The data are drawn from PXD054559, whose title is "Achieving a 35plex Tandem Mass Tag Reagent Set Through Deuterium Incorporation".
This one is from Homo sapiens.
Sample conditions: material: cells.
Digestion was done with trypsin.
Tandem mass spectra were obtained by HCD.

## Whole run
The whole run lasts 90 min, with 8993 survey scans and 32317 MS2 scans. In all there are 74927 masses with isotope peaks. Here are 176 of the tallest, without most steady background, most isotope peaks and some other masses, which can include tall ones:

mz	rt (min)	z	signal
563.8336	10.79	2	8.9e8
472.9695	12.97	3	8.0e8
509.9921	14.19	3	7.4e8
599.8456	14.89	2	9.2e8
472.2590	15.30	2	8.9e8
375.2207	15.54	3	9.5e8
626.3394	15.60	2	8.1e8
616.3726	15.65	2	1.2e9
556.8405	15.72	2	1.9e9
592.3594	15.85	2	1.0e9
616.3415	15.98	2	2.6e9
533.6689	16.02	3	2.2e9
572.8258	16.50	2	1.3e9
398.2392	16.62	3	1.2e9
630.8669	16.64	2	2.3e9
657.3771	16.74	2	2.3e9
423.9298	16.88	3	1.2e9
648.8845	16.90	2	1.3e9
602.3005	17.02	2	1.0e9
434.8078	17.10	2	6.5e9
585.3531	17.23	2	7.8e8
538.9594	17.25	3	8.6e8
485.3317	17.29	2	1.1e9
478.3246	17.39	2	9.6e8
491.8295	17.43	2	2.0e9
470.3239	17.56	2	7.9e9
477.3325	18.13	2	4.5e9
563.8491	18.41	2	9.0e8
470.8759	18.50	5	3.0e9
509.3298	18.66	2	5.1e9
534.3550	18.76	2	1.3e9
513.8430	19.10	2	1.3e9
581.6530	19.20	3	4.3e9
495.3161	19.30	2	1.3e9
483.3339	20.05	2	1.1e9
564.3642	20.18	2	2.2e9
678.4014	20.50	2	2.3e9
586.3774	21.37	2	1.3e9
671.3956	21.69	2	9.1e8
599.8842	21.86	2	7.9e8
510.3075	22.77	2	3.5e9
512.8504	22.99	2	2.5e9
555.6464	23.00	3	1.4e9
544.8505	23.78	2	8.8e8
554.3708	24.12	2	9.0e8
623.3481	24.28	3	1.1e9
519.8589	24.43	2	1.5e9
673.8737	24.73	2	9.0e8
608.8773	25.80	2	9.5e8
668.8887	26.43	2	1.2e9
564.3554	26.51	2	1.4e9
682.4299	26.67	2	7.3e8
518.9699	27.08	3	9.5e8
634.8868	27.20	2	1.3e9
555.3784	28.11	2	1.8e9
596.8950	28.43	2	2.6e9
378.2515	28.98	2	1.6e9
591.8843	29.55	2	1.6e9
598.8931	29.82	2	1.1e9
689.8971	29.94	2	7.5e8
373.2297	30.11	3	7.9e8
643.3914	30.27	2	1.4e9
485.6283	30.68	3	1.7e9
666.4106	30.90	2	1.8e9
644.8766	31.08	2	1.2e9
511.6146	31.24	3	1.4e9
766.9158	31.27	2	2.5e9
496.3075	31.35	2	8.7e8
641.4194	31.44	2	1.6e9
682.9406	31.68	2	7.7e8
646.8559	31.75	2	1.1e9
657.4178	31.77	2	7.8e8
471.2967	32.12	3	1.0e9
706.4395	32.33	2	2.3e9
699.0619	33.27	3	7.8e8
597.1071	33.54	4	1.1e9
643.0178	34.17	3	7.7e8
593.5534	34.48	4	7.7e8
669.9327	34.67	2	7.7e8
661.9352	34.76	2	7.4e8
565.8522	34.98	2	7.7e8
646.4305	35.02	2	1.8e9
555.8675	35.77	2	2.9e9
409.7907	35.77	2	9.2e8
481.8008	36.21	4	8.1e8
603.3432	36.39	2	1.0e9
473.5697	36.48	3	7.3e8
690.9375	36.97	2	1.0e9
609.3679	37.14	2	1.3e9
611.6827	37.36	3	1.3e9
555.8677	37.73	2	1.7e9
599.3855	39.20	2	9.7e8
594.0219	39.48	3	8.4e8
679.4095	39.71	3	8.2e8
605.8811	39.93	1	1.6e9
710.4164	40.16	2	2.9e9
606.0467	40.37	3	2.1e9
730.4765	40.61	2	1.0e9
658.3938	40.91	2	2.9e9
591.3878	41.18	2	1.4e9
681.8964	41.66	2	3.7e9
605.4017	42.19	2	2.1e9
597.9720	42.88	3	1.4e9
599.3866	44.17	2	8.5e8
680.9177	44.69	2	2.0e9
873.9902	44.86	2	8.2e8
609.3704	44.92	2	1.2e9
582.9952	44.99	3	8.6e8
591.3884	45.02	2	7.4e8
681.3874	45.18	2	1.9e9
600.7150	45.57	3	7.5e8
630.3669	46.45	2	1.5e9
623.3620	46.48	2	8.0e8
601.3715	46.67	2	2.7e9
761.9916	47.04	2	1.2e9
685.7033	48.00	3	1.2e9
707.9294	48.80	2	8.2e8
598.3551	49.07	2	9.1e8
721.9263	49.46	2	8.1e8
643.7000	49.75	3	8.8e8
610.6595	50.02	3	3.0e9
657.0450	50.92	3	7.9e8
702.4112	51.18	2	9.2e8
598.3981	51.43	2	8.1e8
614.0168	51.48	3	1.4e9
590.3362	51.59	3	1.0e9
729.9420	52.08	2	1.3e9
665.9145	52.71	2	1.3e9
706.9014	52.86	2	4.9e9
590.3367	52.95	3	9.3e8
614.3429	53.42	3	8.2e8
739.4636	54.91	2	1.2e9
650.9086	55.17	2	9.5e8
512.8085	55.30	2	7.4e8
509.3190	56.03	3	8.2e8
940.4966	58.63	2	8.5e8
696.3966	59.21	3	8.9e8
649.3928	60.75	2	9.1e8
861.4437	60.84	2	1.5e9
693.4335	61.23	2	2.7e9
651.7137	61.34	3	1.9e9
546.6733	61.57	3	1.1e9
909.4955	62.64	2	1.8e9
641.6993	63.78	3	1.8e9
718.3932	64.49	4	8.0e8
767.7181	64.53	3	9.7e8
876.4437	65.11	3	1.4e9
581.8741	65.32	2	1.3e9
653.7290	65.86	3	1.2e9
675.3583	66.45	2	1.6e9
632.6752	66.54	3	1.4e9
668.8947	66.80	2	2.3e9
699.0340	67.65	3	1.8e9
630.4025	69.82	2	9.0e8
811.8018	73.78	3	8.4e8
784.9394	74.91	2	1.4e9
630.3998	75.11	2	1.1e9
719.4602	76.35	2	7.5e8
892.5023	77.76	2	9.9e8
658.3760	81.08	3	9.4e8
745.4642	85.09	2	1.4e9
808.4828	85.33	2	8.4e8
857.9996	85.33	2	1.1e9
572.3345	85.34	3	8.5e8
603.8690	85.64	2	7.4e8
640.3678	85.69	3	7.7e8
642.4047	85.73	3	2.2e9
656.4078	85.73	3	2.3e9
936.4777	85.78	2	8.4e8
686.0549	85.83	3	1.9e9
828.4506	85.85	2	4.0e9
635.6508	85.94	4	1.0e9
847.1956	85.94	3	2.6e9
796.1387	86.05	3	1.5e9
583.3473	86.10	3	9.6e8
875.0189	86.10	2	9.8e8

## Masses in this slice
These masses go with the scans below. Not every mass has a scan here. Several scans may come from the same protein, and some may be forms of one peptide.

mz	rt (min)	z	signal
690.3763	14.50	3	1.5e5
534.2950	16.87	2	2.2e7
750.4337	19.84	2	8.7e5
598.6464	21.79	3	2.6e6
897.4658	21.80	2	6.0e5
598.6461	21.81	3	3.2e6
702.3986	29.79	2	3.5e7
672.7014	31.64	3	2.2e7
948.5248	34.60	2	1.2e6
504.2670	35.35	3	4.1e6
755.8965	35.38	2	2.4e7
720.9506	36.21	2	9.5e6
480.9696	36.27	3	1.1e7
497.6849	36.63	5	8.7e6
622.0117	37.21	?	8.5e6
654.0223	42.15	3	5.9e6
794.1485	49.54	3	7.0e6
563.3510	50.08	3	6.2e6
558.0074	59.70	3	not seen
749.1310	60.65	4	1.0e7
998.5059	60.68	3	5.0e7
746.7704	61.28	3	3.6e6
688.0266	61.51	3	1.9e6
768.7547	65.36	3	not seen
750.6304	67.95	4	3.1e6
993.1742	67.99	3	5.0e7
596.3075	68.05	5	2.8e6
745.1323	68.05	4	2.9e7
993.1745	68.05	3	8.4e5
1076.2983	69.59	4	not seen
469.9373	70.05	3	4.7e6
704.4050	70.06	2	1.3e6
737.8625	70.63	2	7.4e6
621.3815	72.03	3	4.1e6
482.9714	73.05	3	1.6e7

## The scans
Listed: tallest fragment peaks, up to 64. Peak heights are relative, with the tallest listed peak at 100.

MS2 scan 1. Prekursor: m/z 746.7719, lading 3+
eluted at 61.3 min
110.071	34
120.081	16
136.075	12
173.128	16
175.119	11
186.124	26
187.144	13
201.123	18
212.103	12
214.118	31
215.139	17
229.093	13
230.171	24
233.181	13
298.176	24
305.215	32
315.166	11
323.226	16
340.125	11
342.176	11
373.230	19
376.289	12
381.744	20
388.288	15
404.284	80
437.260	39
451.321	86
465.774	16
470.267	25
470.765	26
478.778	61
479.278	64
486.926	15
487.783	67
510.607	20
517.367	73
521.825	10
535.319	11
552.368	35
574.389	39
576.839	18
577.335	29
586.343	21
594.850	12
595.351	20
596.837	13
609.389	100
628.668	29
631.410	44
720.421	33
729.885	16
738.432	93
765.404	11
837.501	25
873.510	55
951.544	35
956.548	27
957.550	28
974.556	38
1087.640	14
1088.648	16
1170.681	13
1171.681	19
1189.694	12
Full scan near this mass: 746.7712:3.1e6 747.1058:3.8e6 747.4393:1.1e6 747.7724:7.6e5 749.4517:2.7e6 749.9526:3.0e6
Leading candidate: [TMTpro]-VLGGNQTLTVNVEGTK[TMTpro], probability 0.99
Assignments:
- 173.128: int TV-CO
- 186.124: int VN-CO
- 187.144: int TL-CO
- 201.123: int TV
- 214.118: int VN
- 215.139: int TL
- 229.093: int GGN
- 305.215: intact tag
- 315.166: int TVN
- 342.176: int LGGN
- 376.289: a1+
- 404.284: b1+
- 451.321: y1+
- 517.367: b2+
- 552.368: y2+
- 574.389: b3+
- 609.389: y3+
- 631.410: b4+
- 720.421: y4-H2O+
- 738.432: y4+
- 837.501: y5+
- 873.510: b6+
- 951.544: y6+
- 956.548: b7-H2O+
- 957.550: b7-H2O+ isotope
- 974.556: b7+
- 1087.640: b8+
- 1088.648: b8+ isotope
- 1170.681: b9-H2O+
- 1171.681: b9-H2O+ isotope

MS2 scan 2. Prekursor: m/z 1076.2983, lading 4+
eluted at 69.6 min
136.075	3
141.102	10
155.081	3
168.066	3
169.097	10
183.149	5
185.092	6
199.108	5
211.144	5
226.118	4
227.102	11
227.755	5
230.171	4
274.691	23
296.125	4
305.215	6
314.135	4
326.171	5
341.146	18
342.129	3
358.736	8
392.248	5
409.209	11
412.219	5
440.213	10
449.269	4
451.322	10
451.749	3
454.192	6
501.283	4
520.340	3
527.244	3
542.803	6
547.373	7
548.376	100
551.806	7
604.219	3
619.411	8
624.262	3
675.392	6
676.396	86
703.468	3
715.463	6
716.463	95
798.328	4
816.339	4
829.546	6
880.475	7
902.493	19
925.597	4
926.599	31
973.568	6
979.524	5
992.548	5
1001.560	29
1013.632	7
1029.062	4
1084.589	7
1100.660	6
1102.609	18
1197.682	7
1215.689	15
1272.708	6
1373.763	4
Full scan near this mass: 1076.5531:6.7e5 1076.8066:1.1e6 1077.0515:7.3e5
Leading candidate: [TMTpro]-SGVQPEVTLGTTDNDSPGADVPTPSEGTSTSSPLPAPK[TMTpro], probability 0.99
Assignments:
- 141.102: int PA-CO
- 155.081: int PG
- 169.097: int PA
- 183.149: int PL-CO
- 185.092: int SP
- 199.108: int PT
- 211.144: int PL
- 226.118: int QP
- 227.102: int PE
- 274.691: y2++
- 296.125: int PSE-H2O
- 305.215: intact tag
- 314.135: int PSE
- 326.171: int PEV
- 341.146: int PGAD
- 358.736: y4++
- 392.248: b1+
- 440.213: int PGADV
- 449.269: b2+
- 451.322: y1+
- 520.340: a3+
- 548.376: y2+
- 619.411: y3+
- 676.396: b4+
- 716.463: y4+
- 829.546: y5+
- 880.475: y15++
- 902.493: b6+
- 926.599: y6+
- 973.568: a7+
- 979.524: y17++
- 1001.560: b7+
- 1013.632: y7+
- 1029.062: y18++
- 1084.589: b8-H2O+
- 1100.660: y8+
- 1102.609: b8+
- 1197.682: b9-H2O+
- 1215.689: b9+
- 1272.708: b10+
- 1373.763: b11+

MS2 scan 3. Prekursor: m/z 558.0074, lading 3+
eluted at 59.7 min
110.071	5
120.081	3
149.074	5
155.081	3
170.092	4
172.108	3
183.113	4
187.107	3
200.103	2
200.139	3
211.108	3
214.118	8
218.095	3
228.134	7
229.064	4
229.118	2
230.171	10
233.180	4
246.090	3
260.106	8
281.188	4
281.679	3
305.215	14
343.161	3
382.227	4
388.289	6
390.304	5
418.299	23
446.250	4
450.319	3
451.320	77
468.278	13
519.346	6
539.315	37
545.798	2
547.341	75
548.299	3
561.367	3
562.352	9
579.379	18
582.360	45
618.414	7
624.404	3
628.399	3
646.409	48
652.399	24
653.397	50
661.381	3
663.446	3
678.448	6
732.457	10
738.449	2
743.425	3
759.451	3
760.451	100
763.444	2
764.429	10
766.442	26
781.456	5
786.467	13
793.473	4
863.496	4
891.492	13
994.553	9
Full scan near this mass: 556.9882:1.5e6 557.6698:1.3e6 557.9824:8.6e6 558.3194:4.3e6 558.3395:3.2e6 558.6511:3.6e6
Leading candidate: [TMTpro]-YAINLDVQK[TMTpro], probability 0.90
Assignments:
- 281.679: y2-NH3++
- 305.215: intact tag
- 343.161: int NLD
- 451.320: y1+
- 468.278: b1+
- 539.315: b2+
- 561.367: y2-H2O+
- 562.352: y2-NH3+
- 579.379: y2+
- 624.404: a3+
- 652.399: b3+
- 678.448: y3+
- 738.449: a4+
- 766.442: b4+
- 793.473: y4+
- 994.553: b6+

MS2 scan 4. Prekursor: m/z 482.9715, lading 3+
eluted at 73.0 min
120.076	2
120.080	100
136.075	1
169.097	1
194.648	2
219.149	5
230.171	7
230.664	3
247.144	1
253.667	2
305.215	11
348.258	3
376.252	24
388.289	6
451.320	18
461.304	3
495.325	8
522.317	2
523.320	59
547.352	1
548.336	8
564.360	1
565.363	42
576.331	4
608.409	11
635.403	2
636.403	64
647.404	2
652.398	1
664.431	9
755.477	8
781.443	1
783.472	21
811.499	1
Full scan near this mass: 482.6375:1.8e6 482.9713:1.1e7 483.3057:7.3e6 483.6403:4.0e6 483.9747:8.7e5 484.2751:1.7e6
Leading candidate: [TMTpro]-AFLFVNK[TMTpro], probability 0.99
Assignments:
- 120.080: immonium F
- 219.149: int FV-CO
- 247.144: int FV
- 305.215: intact tag
- 348.258: a1+
- 376.252: b1+
- 451.320: y1+
- 495.325: a2+
- 523.320: b2+
- 547.352: y2-H2O+
- 548.336: y2-NH3+
- 565.363: y2+
- 608.409: a3+
- 636.403: b3+
- 647.404: y3-NH3+
- 664.431: y3+
- 755.477: a4+
- 783.472: b4+
- 811.499: y4+

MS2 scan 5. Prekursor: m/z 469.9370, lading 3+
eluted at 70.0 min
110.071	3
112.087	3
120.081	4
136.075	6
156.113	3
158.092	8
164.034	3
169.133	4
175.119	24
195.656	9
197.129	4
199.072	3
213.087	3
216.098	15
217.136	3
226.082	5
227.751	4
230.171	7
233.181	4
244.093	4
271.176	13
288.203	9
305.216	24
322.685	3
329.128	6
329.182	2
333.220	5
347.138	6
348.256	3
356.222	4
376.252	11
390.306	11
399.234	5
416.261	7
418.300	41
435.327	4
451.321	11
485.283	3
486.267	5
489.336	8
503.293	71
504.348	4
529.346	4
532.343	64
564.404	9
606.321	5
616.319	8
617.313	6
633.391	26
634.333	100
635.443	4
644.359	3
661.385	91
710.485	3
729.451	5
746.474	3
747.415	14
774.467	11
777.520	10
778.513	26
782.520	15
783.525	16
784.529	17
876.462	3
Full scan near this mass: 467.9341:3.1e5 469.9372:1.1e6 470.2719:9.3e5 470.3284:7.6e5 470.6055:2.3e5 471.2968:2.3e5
Leading candidate: [TMTpro]-LNELMSQIR, probability 0.99
Assignments:
- 112.087: immonium R-NH3
- 158.092: y1-NH3+
- 175.119: y1+
- 216.098: int SQ
- 226.082: int NE-H2O
- 244.093: int NE
- 271.176: y2-NH3+
- 288.203: y2+
- 305.216: intact tag
- 329.128: int MSQ-H2O
- 329.182: int SQI
- 347.138: int MSQ
- 390.306: a1+
- 399.234: y3-NH3+
- 416.261: y3+
- 418.300: b1+
- 485.283: y4-H2O+
- 486.267: y4-NH3+
- 503.293: y4+
- 504.348: a2+
- 532.343: b2+
- 616.319: y5-H2O+
- 617.313: y5-NH3+
- 633.391: a3+
- 634.333: y5+
- 644.359: b3-NH3+
- 661.385: b3+
- 746.474: a4+
- 747.415: y6+
- 774.467: b4+
- 876.462: y7+

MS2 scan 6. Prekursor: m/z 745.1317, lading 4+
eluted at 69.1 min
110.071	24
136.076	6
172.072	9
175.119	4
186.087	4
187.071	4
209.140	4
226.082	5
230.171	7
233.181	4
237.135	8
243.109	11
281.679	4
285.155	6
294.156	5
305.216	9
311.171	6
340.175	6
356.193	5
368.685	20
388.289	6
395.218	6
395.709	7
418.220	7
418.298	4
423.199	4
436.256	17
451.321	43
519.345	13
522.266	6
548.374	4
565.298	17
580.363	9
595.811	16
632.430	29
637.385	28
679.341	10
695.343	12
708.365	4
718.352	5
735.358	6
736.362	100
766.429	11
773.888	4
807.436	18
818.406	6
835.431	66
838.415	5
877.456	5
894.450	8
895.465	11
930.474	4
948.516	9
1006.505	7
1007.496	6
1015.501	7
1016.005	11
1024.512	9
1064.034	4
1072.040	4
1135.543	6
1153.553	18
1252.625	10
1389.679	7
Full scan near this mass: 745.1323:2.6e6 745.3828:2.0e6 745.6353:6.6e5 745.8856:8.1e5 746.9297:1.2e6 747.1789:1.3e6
Leading candidate: [TMTpro]-MENGVLGNALEGVHVEEEEGEK[TMTpro], probability 0.99
Assignments:
- 110.071: immonium H
- 172.072: int NG
- 186.087: int NA
- 187.071: int EG
- 209.140: int VH-CO
- 237.135: int VH
- 243.109: int GNA
- 281.679: y2-H2O++
- 285.155: int LGN
- 294.156: int GVH
- 305.216: intact tag
- 356.193: int LGNA
- 423.199: int EGVH
- 436.256: b1+
- 451.321: y1+
- 565.298: b2+
- 580.363: y2+
- 637.385: y3+
- 679.341: b3+
- 695.343: y9++
- 708.365: a4+
- 718.352: b4-H2O+
- 736.362: b4+
- 766.429: y4+
- 807.436: a5+
- 818.406: b5-NH3+
- 835.431: b5+
- 877.456: y5-H2O+
- 894.450: y13++
- 895.465: y5+
- 948.516: b6+
- 1006.505: y6-H2O+
- 1007.496: y6-NH3+
- 1015.501: y16++
- 1016.005: y16++ isotope
- 1024.512: y6+
- 1072.040: y17++
- 1135.543: y7-H2O+
- 1153.553: y7+
- 1252.625: y8+
- 1389.679: y9+

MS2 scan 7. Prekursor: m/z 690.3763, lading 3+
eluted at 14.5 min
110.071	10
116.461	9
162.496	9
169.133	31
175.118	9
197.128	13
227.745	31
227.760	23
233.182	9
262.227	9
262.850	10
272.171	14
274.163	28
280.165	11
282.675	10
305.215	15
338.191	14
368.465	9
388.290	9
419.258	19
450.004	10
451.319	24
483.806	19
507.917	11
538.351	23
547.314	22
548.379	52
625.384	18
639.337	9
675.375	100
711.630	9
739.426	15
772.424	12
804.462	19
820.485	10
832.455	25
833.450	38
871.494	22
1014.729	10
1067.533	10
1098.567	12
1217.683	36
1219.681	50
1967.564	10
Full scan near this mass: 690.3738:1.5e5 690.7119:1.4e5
Leading candidate: [TMTpro]-NQQPVTTEQNSSK[TMTpro], probability 0.99
Assignments:
- 305.215: intact tag
- 419.258: b1+
- 451.319: y1+
- 538.351: y2+
- 547.314: b2+
- 625.384: y3+
- 675.375: b3+
- 739.426: y4+
- 772.424: b4+
- 871.494: b5+

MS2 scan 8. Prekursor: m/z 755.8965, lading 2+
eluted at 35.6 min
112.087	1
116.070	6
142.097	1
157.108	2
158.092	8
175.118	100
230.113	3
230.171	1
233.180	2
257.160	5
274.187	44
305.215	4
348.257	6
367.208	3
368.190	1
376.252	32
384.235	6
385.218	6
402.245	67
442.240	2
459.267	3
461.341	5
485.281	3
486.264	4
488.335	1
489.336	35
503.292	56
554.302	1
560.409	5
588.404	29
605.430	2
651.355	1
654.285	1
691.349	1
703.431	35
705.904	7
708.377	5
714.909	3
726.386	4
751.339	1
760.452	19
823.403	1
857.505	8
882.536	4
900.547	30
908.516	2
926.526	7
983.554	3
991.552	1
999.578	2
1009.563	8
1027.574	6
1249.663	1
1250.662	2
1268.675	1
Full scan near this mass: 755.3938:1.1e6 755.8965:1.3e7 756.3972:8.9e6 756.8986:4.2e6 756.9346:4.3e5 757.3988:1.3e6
Leading candidate: [TMTpro]-ALVDGPC[Trioxidation]TQVR, probability 0.90
Assignments:
- 112.087: immonium R-NH3
- 157.108: y1-H2O+
- 158.092: y1-NH3+
- 175.118: y1+
- 230.113: int TQ
- 257.160: y2-NH3+
- 274.187: y2+
- 305.215: intact tag
- 348.257: a1+
- 376.252: b1+
- 384.235: y3-H2O+
- 385.218: y3-NH3+
- 402.245: y3+
- 461.341: a2+
- 485.281: y4-H2O+
- 486.264: y4-NH3+
- 489.336: b2+
- 503.292: y4+
- 560.409: a3+
- 588.404: b3+
- 654.285: y5+
- 703.431: b4+
- 751.339: y6+
- 760.452: b5+
- 857.505: b6+

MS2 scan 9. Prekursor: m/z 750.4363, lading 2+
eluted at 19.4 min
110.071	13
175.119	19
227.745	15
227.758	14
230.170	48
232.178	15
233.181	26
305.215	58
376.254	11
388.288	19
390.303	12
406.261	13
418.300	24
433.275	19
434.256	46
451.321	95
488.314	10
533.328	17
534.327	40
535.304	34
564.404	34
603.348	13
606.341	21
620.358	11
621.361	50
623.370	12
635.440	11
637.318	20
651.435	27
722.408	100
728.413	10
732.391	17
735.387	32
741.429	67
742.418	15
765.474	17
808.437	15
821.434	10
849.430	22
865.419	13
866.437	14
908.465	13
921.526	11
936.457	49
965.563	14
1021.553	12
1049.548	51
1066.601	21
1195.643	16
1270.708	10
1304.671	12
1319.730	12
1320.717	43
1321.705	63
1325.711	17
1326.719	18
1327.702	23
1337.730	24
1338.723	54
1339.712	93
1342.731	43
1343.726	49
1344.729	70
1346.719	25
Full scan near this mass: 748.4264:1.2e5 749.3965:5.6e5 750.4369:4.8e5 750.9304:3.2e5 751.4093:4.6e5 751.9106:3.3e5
Leading candidate: [TMTpro]-ETAENSLK[TMTpro], probability 0.90
Assignments:
- 305.215: intact tag
- 406.261: a1+
- 434.256: b1+
- 451.321: y1+
- 535.304: b2+
- 564.404: y2+
- 606.341: b3+
- 651.435: y3+
- 735.387: b4+
- 741.429: prec-H2O++
- 765.474: y4+
- 821.434: a5+
- 849.430: b5+
- 908.465: a6+
- 936.457: b6+
- 965.563: y6+
- 1021.553: a7+
- 1049.548: b7+
- 1066.601: y7+

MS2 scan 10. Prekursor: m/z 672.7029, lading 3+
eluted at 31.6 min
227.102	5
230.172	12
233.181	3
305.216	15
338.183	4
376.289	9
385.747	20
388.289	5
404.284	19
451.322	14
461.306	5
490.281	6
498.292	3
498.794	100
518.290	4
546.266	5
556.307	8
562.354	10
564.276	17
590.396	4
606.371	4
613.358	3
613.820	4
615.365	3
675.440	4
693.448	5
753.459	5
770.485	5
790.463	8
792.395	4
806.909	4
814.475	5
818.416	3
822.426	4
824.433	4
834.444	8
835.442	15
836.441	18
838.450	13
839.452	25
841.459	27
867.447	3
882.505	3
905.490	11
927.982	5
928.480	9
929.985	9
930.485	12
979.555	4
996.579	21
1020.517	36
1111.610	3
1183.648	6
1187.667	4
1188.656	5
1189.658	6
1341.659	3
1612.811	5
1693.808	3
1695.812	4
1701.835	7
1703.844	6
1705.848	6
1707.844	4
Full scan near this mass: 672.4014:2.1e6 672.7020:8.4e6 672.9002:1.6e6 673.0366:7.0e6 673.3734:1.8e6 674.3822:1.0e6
Leading candidate: [TMTpro]-VGTIDDDPEYRK[TMTpro], probability 0.99
Assignments:
- 227.102: int PE
- 305.216: intact tag
- 376.289: a1+
- 385.747: y3++
- 404.284: b1+
- 451.322: y1+
- 461.306: b2+
- 490.281: y5-NH3++
- 498.794: y5++
- 546.266: int PEYR
- 556.307: y6++
- 562.354: b3+
- 590.396: y2-NH3+
- 613.820: y7++
- 675.440: b4+
- 753.459: y3-NH3+
- 770.485: y3+
- 790.463: b5+
- 806.909: y11++
- 882.505: y4-NH3+
- 905.490: b6+
- 979.555: y5-NH3+
- 996.579: y5+
- 1020.517: b7+
- 1111.610: y6+
- 1341.659: y8+
- 1612.811: y11+

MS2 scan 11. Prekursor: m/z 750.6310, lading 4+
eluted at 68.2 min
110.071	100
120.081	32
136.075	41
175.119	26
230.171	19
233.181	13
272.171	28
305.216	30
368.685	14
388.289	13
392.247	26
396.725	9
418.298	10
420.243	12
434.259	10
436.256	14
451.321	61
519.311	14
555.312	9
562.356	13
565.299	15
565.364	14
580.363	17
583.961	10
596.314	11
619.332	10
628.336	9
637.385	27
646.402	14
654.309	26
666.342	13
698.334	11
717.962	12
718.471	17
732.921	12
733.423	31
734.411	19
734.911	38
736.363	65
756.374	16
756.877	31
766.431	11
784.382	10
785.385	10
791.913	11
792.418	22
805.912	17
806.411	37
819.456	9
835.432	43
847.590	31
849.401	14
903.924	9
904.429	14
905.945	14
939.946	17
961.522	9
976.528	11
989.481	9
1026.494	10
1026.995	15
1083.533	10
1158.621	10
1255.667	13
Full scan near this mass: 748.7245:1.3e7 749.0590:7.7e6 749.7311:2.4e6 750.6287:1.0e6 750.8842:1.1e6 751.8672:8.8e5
Leading candidate: [TMTpro]-MENGVLGNALEGVHVEEEEGEK[TMTpro] + a sodium ion in place of a proton (+21.982 Da) (site open), probability 0.40
Assignments:
- 110.071: immonium H
- 305.216: intact tag
- 436.256: b1+
- 451.321: y1+
- 562.356: y2-H2O+
- 565.299: b2+
- 580.363: y2+
- 637.385: y3+
- 736.363: b4+
- 766.431: y4+
- 835.432: b5+
- 989.481: y15-NH3++
- 1026.494: y16++
- 1026.995: y16++ isotope

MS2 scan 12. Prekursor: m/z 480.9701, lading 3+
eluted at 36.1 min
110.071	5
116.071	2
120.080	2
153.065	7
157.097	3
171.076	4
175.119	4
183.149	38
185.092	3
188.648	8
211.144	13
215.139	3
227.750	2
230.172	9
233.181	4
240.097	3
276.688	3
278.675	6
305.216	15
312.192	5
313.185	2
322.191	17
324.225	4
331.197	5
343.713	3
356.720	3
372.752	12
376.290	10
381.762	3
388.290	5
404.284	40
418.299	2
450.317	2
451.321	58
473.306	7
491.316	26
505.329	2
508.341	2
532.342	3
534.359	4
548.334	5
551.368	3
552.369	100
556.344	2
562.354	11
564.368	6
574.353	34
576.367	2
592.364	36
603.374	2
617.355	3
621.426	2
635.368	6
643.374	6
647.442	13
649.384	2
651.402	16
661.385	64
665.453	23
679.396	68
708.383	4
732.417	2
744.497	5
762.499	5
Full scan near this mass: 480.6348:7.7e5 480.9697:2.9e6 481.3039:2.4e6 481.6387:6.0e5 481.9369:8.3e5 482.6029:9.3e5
Leading candidate: [TMTpro]-VSTSPLTK[TMTpro], probability 0.99
Assignments:
- 157.097: int SP-CO
- 183.149: int PL-CO
- 185.092: int SP
- 211.144: int PL
- 215.139: int LT
- 276.688: y2++
- 305.216: intact tag
- 312.192: int PLT
- 324.225: y3-H2O++
- 372.752: y4-H2O++
- 376.290: a1+
- 404.284: b1+
- 451.321: y1+
- 473.306: b2-H2O+
- 491.316: b2+
- 534.359: y2-H2O+
- 552.369: y2+
- 564.368: a3+
- 574.353: b3-H2O+
- 592.364: b3+
- 647.442: y3-H2O+
- 651.402: a4+
- 661.385: b4-H2O+
- 665.453: y3+
- 679.396: b4+
- 744.497: y4-H2O+
- 762.499: y4+

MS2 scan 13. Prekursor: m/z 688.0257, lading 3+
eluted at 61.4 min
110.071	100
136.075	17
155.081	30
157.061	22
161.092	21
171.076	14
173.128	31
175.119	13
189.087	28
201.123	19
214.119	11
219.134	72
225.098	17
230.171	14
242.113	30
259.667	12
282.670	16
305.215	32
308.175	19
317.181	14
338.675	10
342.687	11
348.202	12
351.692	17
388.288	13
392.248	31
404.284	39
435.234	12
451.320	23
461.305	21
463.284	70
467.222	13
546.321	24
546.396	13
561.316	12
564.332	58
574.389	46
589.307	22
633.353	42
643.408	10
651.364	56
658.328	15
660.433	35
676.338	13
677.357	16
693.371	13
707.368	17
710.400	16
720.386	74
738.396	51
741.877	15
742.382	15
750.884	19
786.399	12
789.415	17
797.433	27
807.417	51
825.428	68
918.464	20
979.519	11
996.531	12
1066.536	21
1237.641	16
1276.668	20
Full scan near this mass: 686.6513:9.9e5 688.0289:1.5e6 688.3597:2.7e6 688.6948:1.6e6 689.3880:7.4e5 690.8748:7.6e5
Leading candidate: [TMTpro]-SATSSSPGSPLHSLETSL, probability 0.75 / [TMTpro]-SATSSSPGSPIHSLETSL, probability 0.25
Assignments (top candidate):
- 110.071: immonium H
- 155.081: int PG
- 161.092: int TS-CO
- 171.076: int TS-H2O
- 189.087: int TS
- 201.123: y2-H2O+
- 219.134: y2+
- 225.098: int HS
- 242.113: int SPG
- 305.215: intact tag
- 348.202: int PLH
- 392.248: b1+
- 435.234: int SPLH
- 463.284: b2+
- 467.222: int HSLE
- 546.321: b3-H2O+
- 564.332: b3+
- 589.307: int PGSPLH
- 633.353: b4-H2O+
- 651.364: b4+
- 707.368: b12++
- 710.400: a5+
- 720.386: b5-H2O+
- 738.396: b5+
- 741.877: b13-H2O++
- 742.382: b13-H2O++ isotope
- 750.884: b13++
- 786.399: y7+
- 797.433: a6+
- 825.428: b6+
- 996.531: y9+
- 1066.536: b9+
- 1237.641: y12+
- 1276.668: b11+

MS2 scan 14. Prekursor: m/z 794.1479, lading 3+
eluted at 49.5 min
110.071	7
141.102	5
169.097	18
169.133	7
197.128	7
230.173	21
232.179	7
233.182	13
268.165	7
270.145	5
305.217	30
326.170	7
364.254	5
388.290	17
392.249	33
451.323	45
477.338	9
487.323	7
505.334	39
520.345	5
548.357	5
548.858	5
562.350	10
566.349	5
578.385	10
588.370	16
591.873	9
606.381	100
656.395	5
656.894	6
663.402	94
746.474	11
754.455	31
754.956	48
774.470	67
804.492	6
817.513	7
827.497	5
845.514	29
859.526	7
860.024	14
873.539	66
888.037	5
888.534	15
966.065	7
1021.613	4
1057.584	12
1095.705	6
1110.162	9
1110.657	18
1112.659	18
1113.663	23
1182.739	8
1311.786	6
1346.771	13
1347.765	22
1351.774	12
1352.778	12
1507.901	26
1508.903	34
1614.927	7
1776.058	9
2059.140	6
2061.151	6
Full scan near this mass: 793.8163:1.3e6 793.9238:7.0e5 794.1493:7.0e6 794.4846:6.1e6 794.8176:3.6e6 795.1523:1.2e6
Leading candidate: [TMTpro]-SLTPAVPVESK[TMTpro]PDK[TMTpro], probability 0.99
Assignments:
- 141.102: int PA-CO
- 169.097: int PA
- 169.133: int VP-CO
- 197.128: int VP
- 268.165: int PAV
- 270.145: int TPA
- 305.217: intact tag
- 326.170: int PVE
- 364.254: a1+
- 392.249: b1+
- 451.323: y1+
- 477.338: a2+
- 487.323: b2-H2O+
- 505.334: b2+
- 520.345: int SK[TMTpro]
- 548.357: y4++
- 548.858: y4++ isotope
- 566.349: y2+
- 578.385: a3+
- 588.370: b3-H2O+
- 591.873: y5++
- 606.381: b3+
- 656.395: y6++
- 656.894: y6++ isotope
- 663.402: y3+
- 746.474: a5+
- 754.455: y8++
- 754.956: y8++ isotope
- 774.470: b5+
- 845.514: int PVESK[TMTpro]
- 859.526: b11++
- 860.024: b11++ isotope
- 873.539: b6+
- 888.037: y11++
- 1095.705: y4+
- 1182.739: y5+
- 1311.786: y6+
- 1507.901: y8+
- 1508.903: y8+ isotope

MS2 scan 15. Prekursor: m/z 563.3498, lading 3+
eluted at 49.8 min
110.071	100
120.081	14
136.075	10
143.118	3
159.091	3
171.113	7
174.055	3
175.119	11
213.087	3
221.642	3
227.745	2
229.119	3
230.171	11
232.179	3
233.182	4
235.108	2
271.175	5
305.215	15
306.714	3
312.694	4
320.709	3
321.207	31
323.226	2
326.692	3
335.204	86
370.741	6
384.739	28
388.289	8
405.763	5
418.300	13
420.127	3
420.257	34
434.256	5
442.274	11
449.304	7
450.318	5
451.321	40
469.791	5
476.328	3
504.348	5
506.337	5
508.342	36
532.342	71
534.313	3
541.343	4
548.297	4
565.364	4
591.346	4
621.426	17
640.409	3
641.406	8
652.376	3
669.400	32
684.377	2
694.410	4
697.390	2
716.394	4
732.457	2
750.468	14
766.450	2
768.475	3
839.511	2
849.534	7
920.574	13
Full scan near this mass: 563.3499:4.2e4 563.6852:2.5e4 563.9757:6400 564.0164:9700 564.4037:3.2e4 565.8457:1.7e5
Leading candidate: [TMTpro]-LNHVAVELGK[TMTpro], probability 0.99
Assignments:
- 110.071: immonium H
- 143.118: int VA-CO
- 171.113: int VA
- 229.119: int VE
- 305.215: intact tag
- 326.692: b3-NH3++
- 335.204: b3++
- 384.739: b4++
- 418.300: b1+
- 420.257: b5++
- 451.321: y1+
- 469.791: b6++
- 504.348: a2+
- 508.342: y2+
- 532.342: b2+
- 534.313: b7++
- 621.426: y3+
- 641.406: a3+
- 652.376: b3-NH3+
- 669.400: b3+
- 732.457: y4-H2O+
- 750.468: y4+
- 768.475: b4+
- 839.511: b5+
- 849.534: y5+
- 920.574: y6+

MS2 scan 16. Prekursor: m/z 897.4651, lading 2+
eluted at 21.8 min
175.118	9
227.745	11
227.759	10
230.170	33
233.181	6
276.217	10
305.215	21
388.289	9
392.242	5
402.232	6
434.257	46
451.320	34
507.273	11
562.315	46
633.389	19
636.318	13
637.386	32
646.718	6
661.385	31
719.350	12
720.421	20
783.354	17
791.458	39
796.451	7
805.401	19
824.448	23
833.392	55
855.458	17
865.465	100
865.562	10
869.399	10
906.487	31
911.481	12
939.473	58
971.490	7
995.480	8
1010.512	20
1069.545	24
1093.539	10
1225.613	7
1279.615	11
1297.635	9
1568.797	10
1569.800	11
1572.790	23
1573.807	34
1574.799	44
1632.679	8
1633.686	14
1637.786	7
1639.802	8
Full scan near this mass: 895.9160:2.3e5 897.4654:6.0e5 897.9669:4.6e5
Leading candidate: [TMTpro]-EQVYDAM[Oxidation]GEK[TMTpro], probability 0.99
Assignments:
- 305.215: intact tag
- 434.257: b1+
- 451.320: y1+
- 562.315: b2+
- 633.389: a3+
- 637.386: y3+
- 661.385: b3+
- 720.421: y4-CH4SO+
- 791.458: y5-CH4SO+
- 796.451: a4+
- 824.448: b4+
- 855.458: y5+
- 865.465: prec-CH4SO++
- 906.487: y6-CH4SO+
- 911.481: a5+
- 939.473: b5+
- 1010.512: b6+
- 1069.545: y7-CH4SO+
- 1279.615: b9-CH4SO+

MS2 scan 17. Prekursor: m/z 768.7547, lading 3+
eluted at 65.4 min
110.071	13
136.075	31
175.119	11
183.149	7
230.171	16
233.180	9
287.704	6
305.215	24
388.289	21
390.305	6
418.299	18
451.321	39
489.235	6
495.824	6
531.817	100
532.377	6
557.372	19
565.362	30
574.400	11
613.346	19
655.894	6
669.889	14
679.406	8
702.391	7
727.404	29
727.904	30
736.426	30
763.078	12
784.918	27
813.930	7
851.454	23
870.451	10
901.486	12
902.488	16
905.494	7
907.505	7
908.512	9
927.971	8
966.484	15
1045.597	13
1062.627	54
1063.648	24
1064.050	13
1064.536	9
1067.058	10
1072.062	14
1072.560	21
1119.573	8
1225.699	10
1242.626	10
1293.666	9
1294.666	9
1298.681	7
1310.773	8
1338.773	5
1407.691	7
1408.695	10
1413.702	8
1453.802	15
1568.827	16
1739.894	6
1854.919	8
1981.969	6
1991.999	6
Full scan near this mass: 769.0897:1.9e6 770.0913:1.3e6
Leading candidate: [TMTpro]-LRPIYDYLDN[Deamidated]GNNK[TMTpro], probability 0.99
Assignments:
- 136.075: immonium Y
- 287.704: b2++
- 305.215: intact tag
- 390.305: a1+
- 418.299: b1+
- 451.321: y1+
- 489.235: int PIYD
- 531.817: b6++
- 557.372: b2-NH3+
- 565.362: y2+
- 574.400: b2+
- 613.346: b7++
- 669.889: b8++
- 679.406: y3+
- 727.404: b9++
- 727.904: b9++ isotope
- 736.426: y4+
- 763.078: prec-NH3+++
- 784.918: b10++
- 851.454: y5+
- 870.451: b12++
- 966.484: y6+
- 1045.597: b6-NH3+
- 1062.627: b6+
- 1225.699: b7+
- 1242.626: y8+
- 1310.773: a8+
- 1338.773: b8+
- 1453.802: b9+
- 1568.827: b10+
- 1739.894: b12+

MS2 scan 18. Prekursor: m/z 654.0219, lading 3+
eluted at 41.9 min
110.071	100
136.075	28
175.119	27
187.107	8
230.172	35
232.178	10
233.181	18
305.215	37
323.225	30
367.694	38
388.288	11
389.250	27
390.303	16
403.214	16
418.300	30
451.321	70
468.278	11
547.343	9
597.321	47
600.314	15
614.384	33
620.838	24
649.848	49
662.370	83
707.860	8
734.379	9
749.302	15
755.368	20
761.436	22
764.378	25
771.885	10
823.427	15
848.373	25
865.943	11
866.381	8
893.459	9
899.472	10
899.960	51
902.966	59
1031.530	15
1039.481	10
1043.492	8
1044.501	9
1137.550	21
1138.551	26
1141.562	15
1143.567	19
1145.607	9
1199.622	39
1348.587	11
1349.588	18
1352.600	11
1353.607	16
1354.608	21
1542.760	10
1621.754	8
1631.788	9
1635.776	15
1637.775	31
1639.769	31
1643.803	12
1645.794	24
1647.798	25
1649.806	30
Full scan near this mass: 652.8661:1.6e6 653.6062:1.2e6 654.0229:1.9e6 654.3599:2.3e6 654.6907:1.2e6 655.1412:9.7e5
Leading candidate: [TMTpro]-IEDVPAPSTSADK[TMTpro] and a sodium ion in place of a proton (+21.982 Da), position not fixed by the fragments, probability 0.90
Assignments:
- 305.215: intact tag
- 390.303: a1+
- 418.300: b1+
- 451.321: y1+
- 547.343: b2+
- 600.314: y9++
- 649.848: y10++
- 662.370: b3+
- 761.436: b4+
- 771.885: y12++
- 1031.530: y7+
- 1199.622: y9+
- 1542.760: y12+

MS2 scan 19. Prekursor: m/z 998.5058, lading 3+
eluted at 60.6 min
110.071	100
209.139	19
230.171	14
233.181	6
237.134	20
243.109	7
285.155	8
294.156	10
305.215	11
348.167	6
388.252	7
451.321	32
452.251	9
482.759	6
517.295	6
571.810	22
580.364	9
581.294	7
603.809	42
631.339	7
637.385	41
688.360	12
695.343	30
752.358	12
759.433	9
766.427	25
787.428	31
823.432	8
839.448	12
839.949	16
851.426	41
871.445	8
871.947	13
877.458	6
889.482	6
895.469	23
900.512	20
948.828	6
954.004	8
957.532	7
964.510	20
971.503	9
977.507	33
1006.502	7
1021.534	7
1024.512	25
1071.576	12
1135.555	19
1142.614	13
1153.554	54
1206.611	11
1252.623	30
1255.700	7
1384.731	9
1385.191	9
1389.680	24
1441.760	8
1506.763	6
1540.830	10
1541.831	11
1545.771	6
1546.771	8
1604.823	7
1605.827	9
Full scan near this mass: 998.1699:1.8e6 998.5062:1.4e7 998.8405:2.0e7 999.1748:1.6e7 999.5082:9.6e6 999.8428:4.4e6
Against scan 6, this peptide measures about 16.00 Da heavier. The peaks in common include scan 6's y2+, y3+, y4+, y5+, y6+, y7+, y8+ and y9+. Moved by the same mass: scan 6's b1+ to 452.251, b2+ to 581.294, b3+ to 695.343, b4+ to 752.358, b5+ to 851.426.
Leading candidate: [TMTpro]-M[Oxidation]ENGVLGNALEGVHVEEEEGEK[TMTpro], probability 0.99
Assignments:
- 110.071: immonium H
- 209.139: int VH-CO
- 237.134: int VH
- 243.109: int GNA
- 285.155: int LGN
- 294.156: int GVH
- 305.215: intact tag
- 451.321: y1+
- 452.251: b1+
- 517.295: b2-CH4SO+
- 580.364: y2+
- 581.294: b2+
- 631.339: b3-CH4SO+
- 637.385: y3+
- 688.360: b4-CH4SO+
- 695.343: b3+
- 752.358: b4+
- 766.427: y4+
- 787.428: b5-CH4SO+
- 823.432: a5+
- 851.426: b5+
- 871.445: b14++
- 871.947: b14++ isotope
- 877.458: y5-H2O+
- 895.469: y5+
- 900.512: b6-CH4SO+
- 957.532: b7-CH4SO+
- 964.510: b6+
- 1006.502: y6-H2O+
- 1021.534: b7+
- 1024.512: y6+
- 1071.576: b8-CH4SO+
- 1142.614: b9-CH4SO+
- 1153.554: y7+
- 1206.611: b9+
- 1252.623: y8+
- 1255.700: b10-CH4SO+
- 1389.680: y9+
- 1441.760: b12-CH4SO+
- 1540.830: b13-CH4SO+
- 1541.831: b13-CH4SO+ isotope
- 1545.771: y11+
- 1546.771: y11+ isotope
- 1604.823: b13+
- 1605.827: b13+ isotope

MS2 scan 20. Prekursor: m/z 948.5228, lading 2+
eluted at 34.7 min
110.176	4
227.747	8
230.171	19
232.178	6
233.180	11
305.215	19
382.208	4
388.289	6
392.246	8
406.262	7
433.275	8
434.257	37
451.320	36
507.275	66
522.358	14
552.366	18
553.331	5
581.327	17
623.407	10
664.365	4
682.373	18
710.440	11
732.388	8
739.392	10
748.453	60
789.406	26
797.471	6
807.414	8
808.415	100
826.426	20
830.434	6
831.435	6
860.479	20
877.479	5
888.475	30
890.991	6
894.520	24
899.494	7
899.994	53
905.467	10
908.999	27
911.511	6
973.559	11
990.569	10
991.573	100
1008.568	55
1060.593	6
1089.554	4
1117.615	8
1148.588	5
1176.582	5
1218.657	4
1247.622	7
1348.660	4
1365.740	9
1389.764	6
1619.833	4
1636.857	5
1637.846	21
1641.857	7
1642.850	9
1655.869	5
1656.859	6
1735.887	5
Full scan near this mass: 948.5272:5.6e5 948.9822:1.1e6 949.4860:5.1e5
Leading candidate: [TMTpro]-SDPQGVPYPEAK[TMTpro], probability 0.99
Assignments:
- 305.215: intact tag
- 382.208: int PQGV
- 392.246: b1+
- 451.320: y1+
- 507.275: b2+
- 522.358: y2+
- 732.388: b4+
- 748.453: y4+
- 789.406: b5+
- 860.479: a6+
- 888.475: b6+
- 911.511: y5+
- 1008.568: y6+
- 1148.588: b8+
- 1389.764: y10+

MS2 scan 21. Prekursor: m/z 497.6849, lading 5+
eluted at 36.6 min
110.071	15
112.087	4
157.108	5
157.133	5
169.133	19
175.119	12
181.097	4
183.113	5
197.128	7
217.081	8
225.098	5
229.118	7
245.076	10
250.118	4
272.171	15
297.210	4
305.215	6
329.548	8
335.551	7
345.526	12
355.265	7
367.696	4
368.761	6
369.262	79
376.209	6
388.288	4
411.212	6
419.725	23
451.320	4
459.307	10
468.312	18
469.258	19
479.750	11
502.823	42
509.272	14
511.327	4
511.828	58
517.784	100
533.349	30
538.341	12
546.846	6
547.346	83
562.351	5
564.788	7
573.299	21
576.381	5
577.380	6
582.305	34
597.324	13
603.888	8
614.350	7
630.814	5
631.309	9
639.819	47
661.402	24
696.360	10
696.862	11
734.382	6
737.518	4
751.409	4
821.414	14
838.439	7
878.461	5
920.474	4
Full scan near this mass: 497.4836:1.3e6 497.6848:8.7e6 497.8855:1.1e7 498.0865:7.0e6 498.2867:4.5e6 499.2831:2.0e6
Leading candidate: [TMTpro]-K[TMTpro]PTSALDEPVSHWRPR, probability 0.99
Assignments:
- 110.071: immonium H
- 112.087: immonium R-NH3
- 157.108: y1-H2O+
- 169.133: int PV-CO
- 175.119: y1+
- 197.128: int PV
- 217.081: int DE-CO
- 225.098: int SH
- 229.118: int LD
- 245.076: int DE
- 272.171: y2+
- 305.215: intact tag
- 345.526: y8+++
- 367.696: y5-NH3++
- 369.262: b1++
- 376.209: y5++
- 411.212: y6-NH3++
- 419.725: y6++
- 459.307: b3-H2O++
- 468.312: b3++
- 469.258: y7++
- 502.823: b4-H2O++
- 509.272: y8-NH3++
- 511.828: b4++
- 517.784: y8++
- 538.341: b5-H2O++
- 547.346: b5++
- 573.299: y9-H2O++
- 582.305: y9++
- 597.324: y4-NH3+
- 603.888: b6++
- 614.350: y4+
- 630.814: y10-H2O++
- 631.309: y10-NH3++
- 639.819: y10++
- 661.402: b7++
- 696.360: y11++
- 696.862: y11++ isotope
- 734.382: y5-NH3+
- 737.518: b1+
- 751.409: y5+
- 821.414: y6-NH3+
- 838.439: y6+

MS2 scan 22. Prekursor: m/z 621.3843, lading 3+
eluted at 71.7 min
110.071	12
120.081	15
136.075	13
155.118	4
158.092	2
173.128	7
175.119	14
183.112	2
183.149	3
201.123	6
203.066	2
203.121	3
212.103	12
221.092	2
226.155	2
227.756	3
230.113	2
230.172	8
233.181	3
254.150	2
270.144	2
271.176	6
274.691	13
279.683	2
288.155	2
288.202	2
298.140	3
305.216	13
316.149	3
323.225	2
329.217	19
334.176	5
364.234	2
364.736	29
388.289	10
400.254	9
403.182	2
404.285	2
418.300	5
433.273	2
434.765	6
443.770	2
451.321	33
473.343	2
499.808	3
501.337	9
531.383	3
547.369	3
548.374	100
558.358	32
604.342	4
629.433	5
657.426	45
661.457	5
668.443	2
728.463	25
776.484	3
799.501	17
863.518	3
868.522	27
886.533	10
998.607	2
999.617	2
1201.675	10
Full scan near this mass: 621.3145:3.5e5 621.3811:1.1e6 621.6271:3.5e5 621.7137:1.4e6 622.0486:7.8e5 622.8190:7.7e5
Leading candidate: [TMTpro]-PVGVAASLSDIPK[TMTpro], probability 0.90
Assignments:
- 173.128: int SL-CO
- 183.112: int SL-H2O
- 201.123: int SL
- 203.066: int SD
- 212.103: int AAS-H2O
- 230.113: int AAS
- 270.144: int SLS-H2O
- 274.691: y2++
- 288.155: int SLS
- 298.140: int LSD-H2O
- 305.216: intact tag
- 316.149: int LSD
- 403.182: int SLSD
- 451.321: y1+
- 473.343: a2+
- 501.337: b2+
- 548.374: y2+
- 558.358: b3+
- 629.433: a4+
- 657.426: b4+
- 661.457: y3+
- 728.463: b5+
- 776.484: y4+
- 799.501: b6+
- 863.518: y5+
- 868.522: b7-H2O+
- 886.533: b7+
- 999.617: b8+
- 1201.675: b10+

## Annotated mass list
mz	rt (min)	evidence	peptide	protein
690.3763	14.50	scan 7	[TMTpro]-NQQPVTTEQNSSK[TMTpro]	HMGXB3
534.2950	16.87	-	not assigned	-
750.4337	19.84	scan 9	[TMTpro]-ETAENSLK[TMTpro]	HSPH1
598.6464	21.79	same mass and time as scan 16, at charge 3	[TMTpro]-EQVYDAM[Oxidation]GEK[TMTpro]	NASP
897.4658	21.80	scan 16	[TMTpro]-EQVYDAM[Oxidation]GEK[TMTpro]	NASP
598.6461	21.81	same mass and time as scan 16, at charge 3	[TMTpro]-EQVYDAM[Oxidation]GEK[TMTpro]	NASP
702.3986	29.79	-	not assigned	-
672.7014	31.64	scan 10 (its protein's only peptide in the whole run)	[TMTpro]-VGTIDDDPEYRK[TMTpro]	UPF3B (rests on one peptide)
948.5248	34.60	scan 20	[TMTpro]-SDPQGVPYPEAK[TMTpro]	HSPH1
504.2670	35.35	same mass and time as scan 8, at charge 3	[TMTpro]-ALVDGPC[Trioxidation]TQVR	RPL14
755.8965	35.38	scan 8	[TMTpro]-ALVDGPC[Trioxidation]TQVR	RPL14
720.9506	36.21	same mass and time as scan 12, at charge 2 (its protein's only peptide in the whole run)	[TMTpro]-VSTSPLTK[TMTpro]	TMX2 (rests on one peptide)
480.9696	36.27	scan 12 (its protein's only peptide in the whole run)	[TMTpro]-VSTSPLTK[TMTpro]	TMX2 (rests on one peptide)
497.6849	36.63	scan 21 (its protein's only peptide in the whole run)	[TMTpro]-K[TMTpro]PTSALDEPVSHWRPR	CLPTM1L (rests on one peptide)
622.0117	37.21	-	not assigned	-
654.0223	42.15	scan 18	[TMTpro]-IEDVPAPSTSADK[TMTpro], carrying a sodium ion in place of a proton (+21.982 Da) at an undetermined site	NASP
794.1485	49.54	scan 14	[TMTpro]-SLTPAVPVESK[TMTpro]PDK[TMTpro]	CAST
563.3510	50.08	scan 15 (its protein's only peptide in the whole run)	[TMTpro]-LNHVAVELGK[TMTpro]	IL18R1 (rests on one peptide)
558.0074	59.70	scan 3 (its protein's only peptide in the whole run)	[TMTpro]-YAINLDVQK[TMTpro]	FAM111B (rests on one peptide)
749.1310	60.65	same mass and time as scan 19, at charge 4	[TMTpro]-M[Oxidation]ENGVLGNALEGVHVEEEEGEK[TMTpro]	NASP
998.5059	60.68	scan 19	[TMTpro]-M[Oxidation]ENGVLGNALEGVHVEEEEGEK[TMTpro]	NASP
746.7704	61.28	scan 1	[TMTpro]-VLGGNQTLTVNVEGTK[TMTpro]	NUP54
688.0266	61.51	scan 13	[TMTpro]-SATSSSPGSPLHSLETSL (I or L uncertain)	ATP2B1 (or a close relative)
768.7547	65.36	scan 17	[TMTpro]-LRPIYDYLDN[Deamidated]GNNK[TMTpro]	NAA25
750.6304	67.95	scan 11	[TMTpro]-MENGVLGNALEGVHVEEEEGEK[TMTpro] with a sodium ion in place of a proton (+21.982 Da); the site is not settled (only a guess)	NASP, if the peptide is right
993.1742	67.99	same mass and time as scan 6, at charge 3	[TMTpro]-MENGVLGNALEGVHVEEEEGEK[TMTpro]	NASP
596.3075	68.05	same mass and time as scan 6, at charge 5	[TMTpro]-MENGVLGNALEGVHVEEEEGEK[TMTpro]	NASP
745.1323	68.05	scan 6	[TMTpro]-MENGVLGNALEGVHVEEEEGEK[TMTpro]	NASP
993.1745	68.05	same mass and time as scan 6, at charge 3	[TMTpro]-MENGVLGNALEGVHVEEEEGEK[TMTpro]	NASP
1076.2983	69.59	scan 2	[TMTpro]-SGVQPEVTLGTTDNDSPGADVPTPSEGTSTSSPLPAPK[TMTpro]	HMGXB3
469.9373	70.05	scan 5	[TMTpro]-LNELMSQIR	NUP54
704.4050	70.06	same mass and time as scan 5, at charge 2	[TMTpro]-LNELMSQIR	NUP54
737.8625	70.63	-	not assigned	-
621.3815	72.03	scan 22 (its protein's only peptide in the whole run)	[TMTpro]-PVGVAASLSDIPK[TMTpro]	GSE1 (rests on one peptide)
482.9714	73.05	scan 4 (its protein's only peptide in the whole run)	[TMTpro]-AFLFVNK[TMTpro]	SPART (rests on one peptide)

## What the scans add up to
- Scans 1 and 5: 2 peptides of Nucleoporin p54 (NUP54, Q7Z3B4). These scans cover residues 216-231 and 431-439 of its 507 residues.
- Scans 2 and 7: 2 peptides of HMG domain-containing protein 3 (HMGXB3, Q12766). These scans cover residues 371-383 and 446-483 of its 1292 residues.
- Scans 6, 16, 18 and 19: 3 peptides of Nuclear autoantigenic sperm protein (NASP, P49321). These scans cover residues 21-33, 101-122 and 145-154 of its 788 residues. Scan 11 may belong here too.
- Scans 9 and 20: 2 peptides of Heat shock protein 105 kDa (HSPH1, Q92598). These scans cover residues 127-134 and 447-458 of its 858 residues.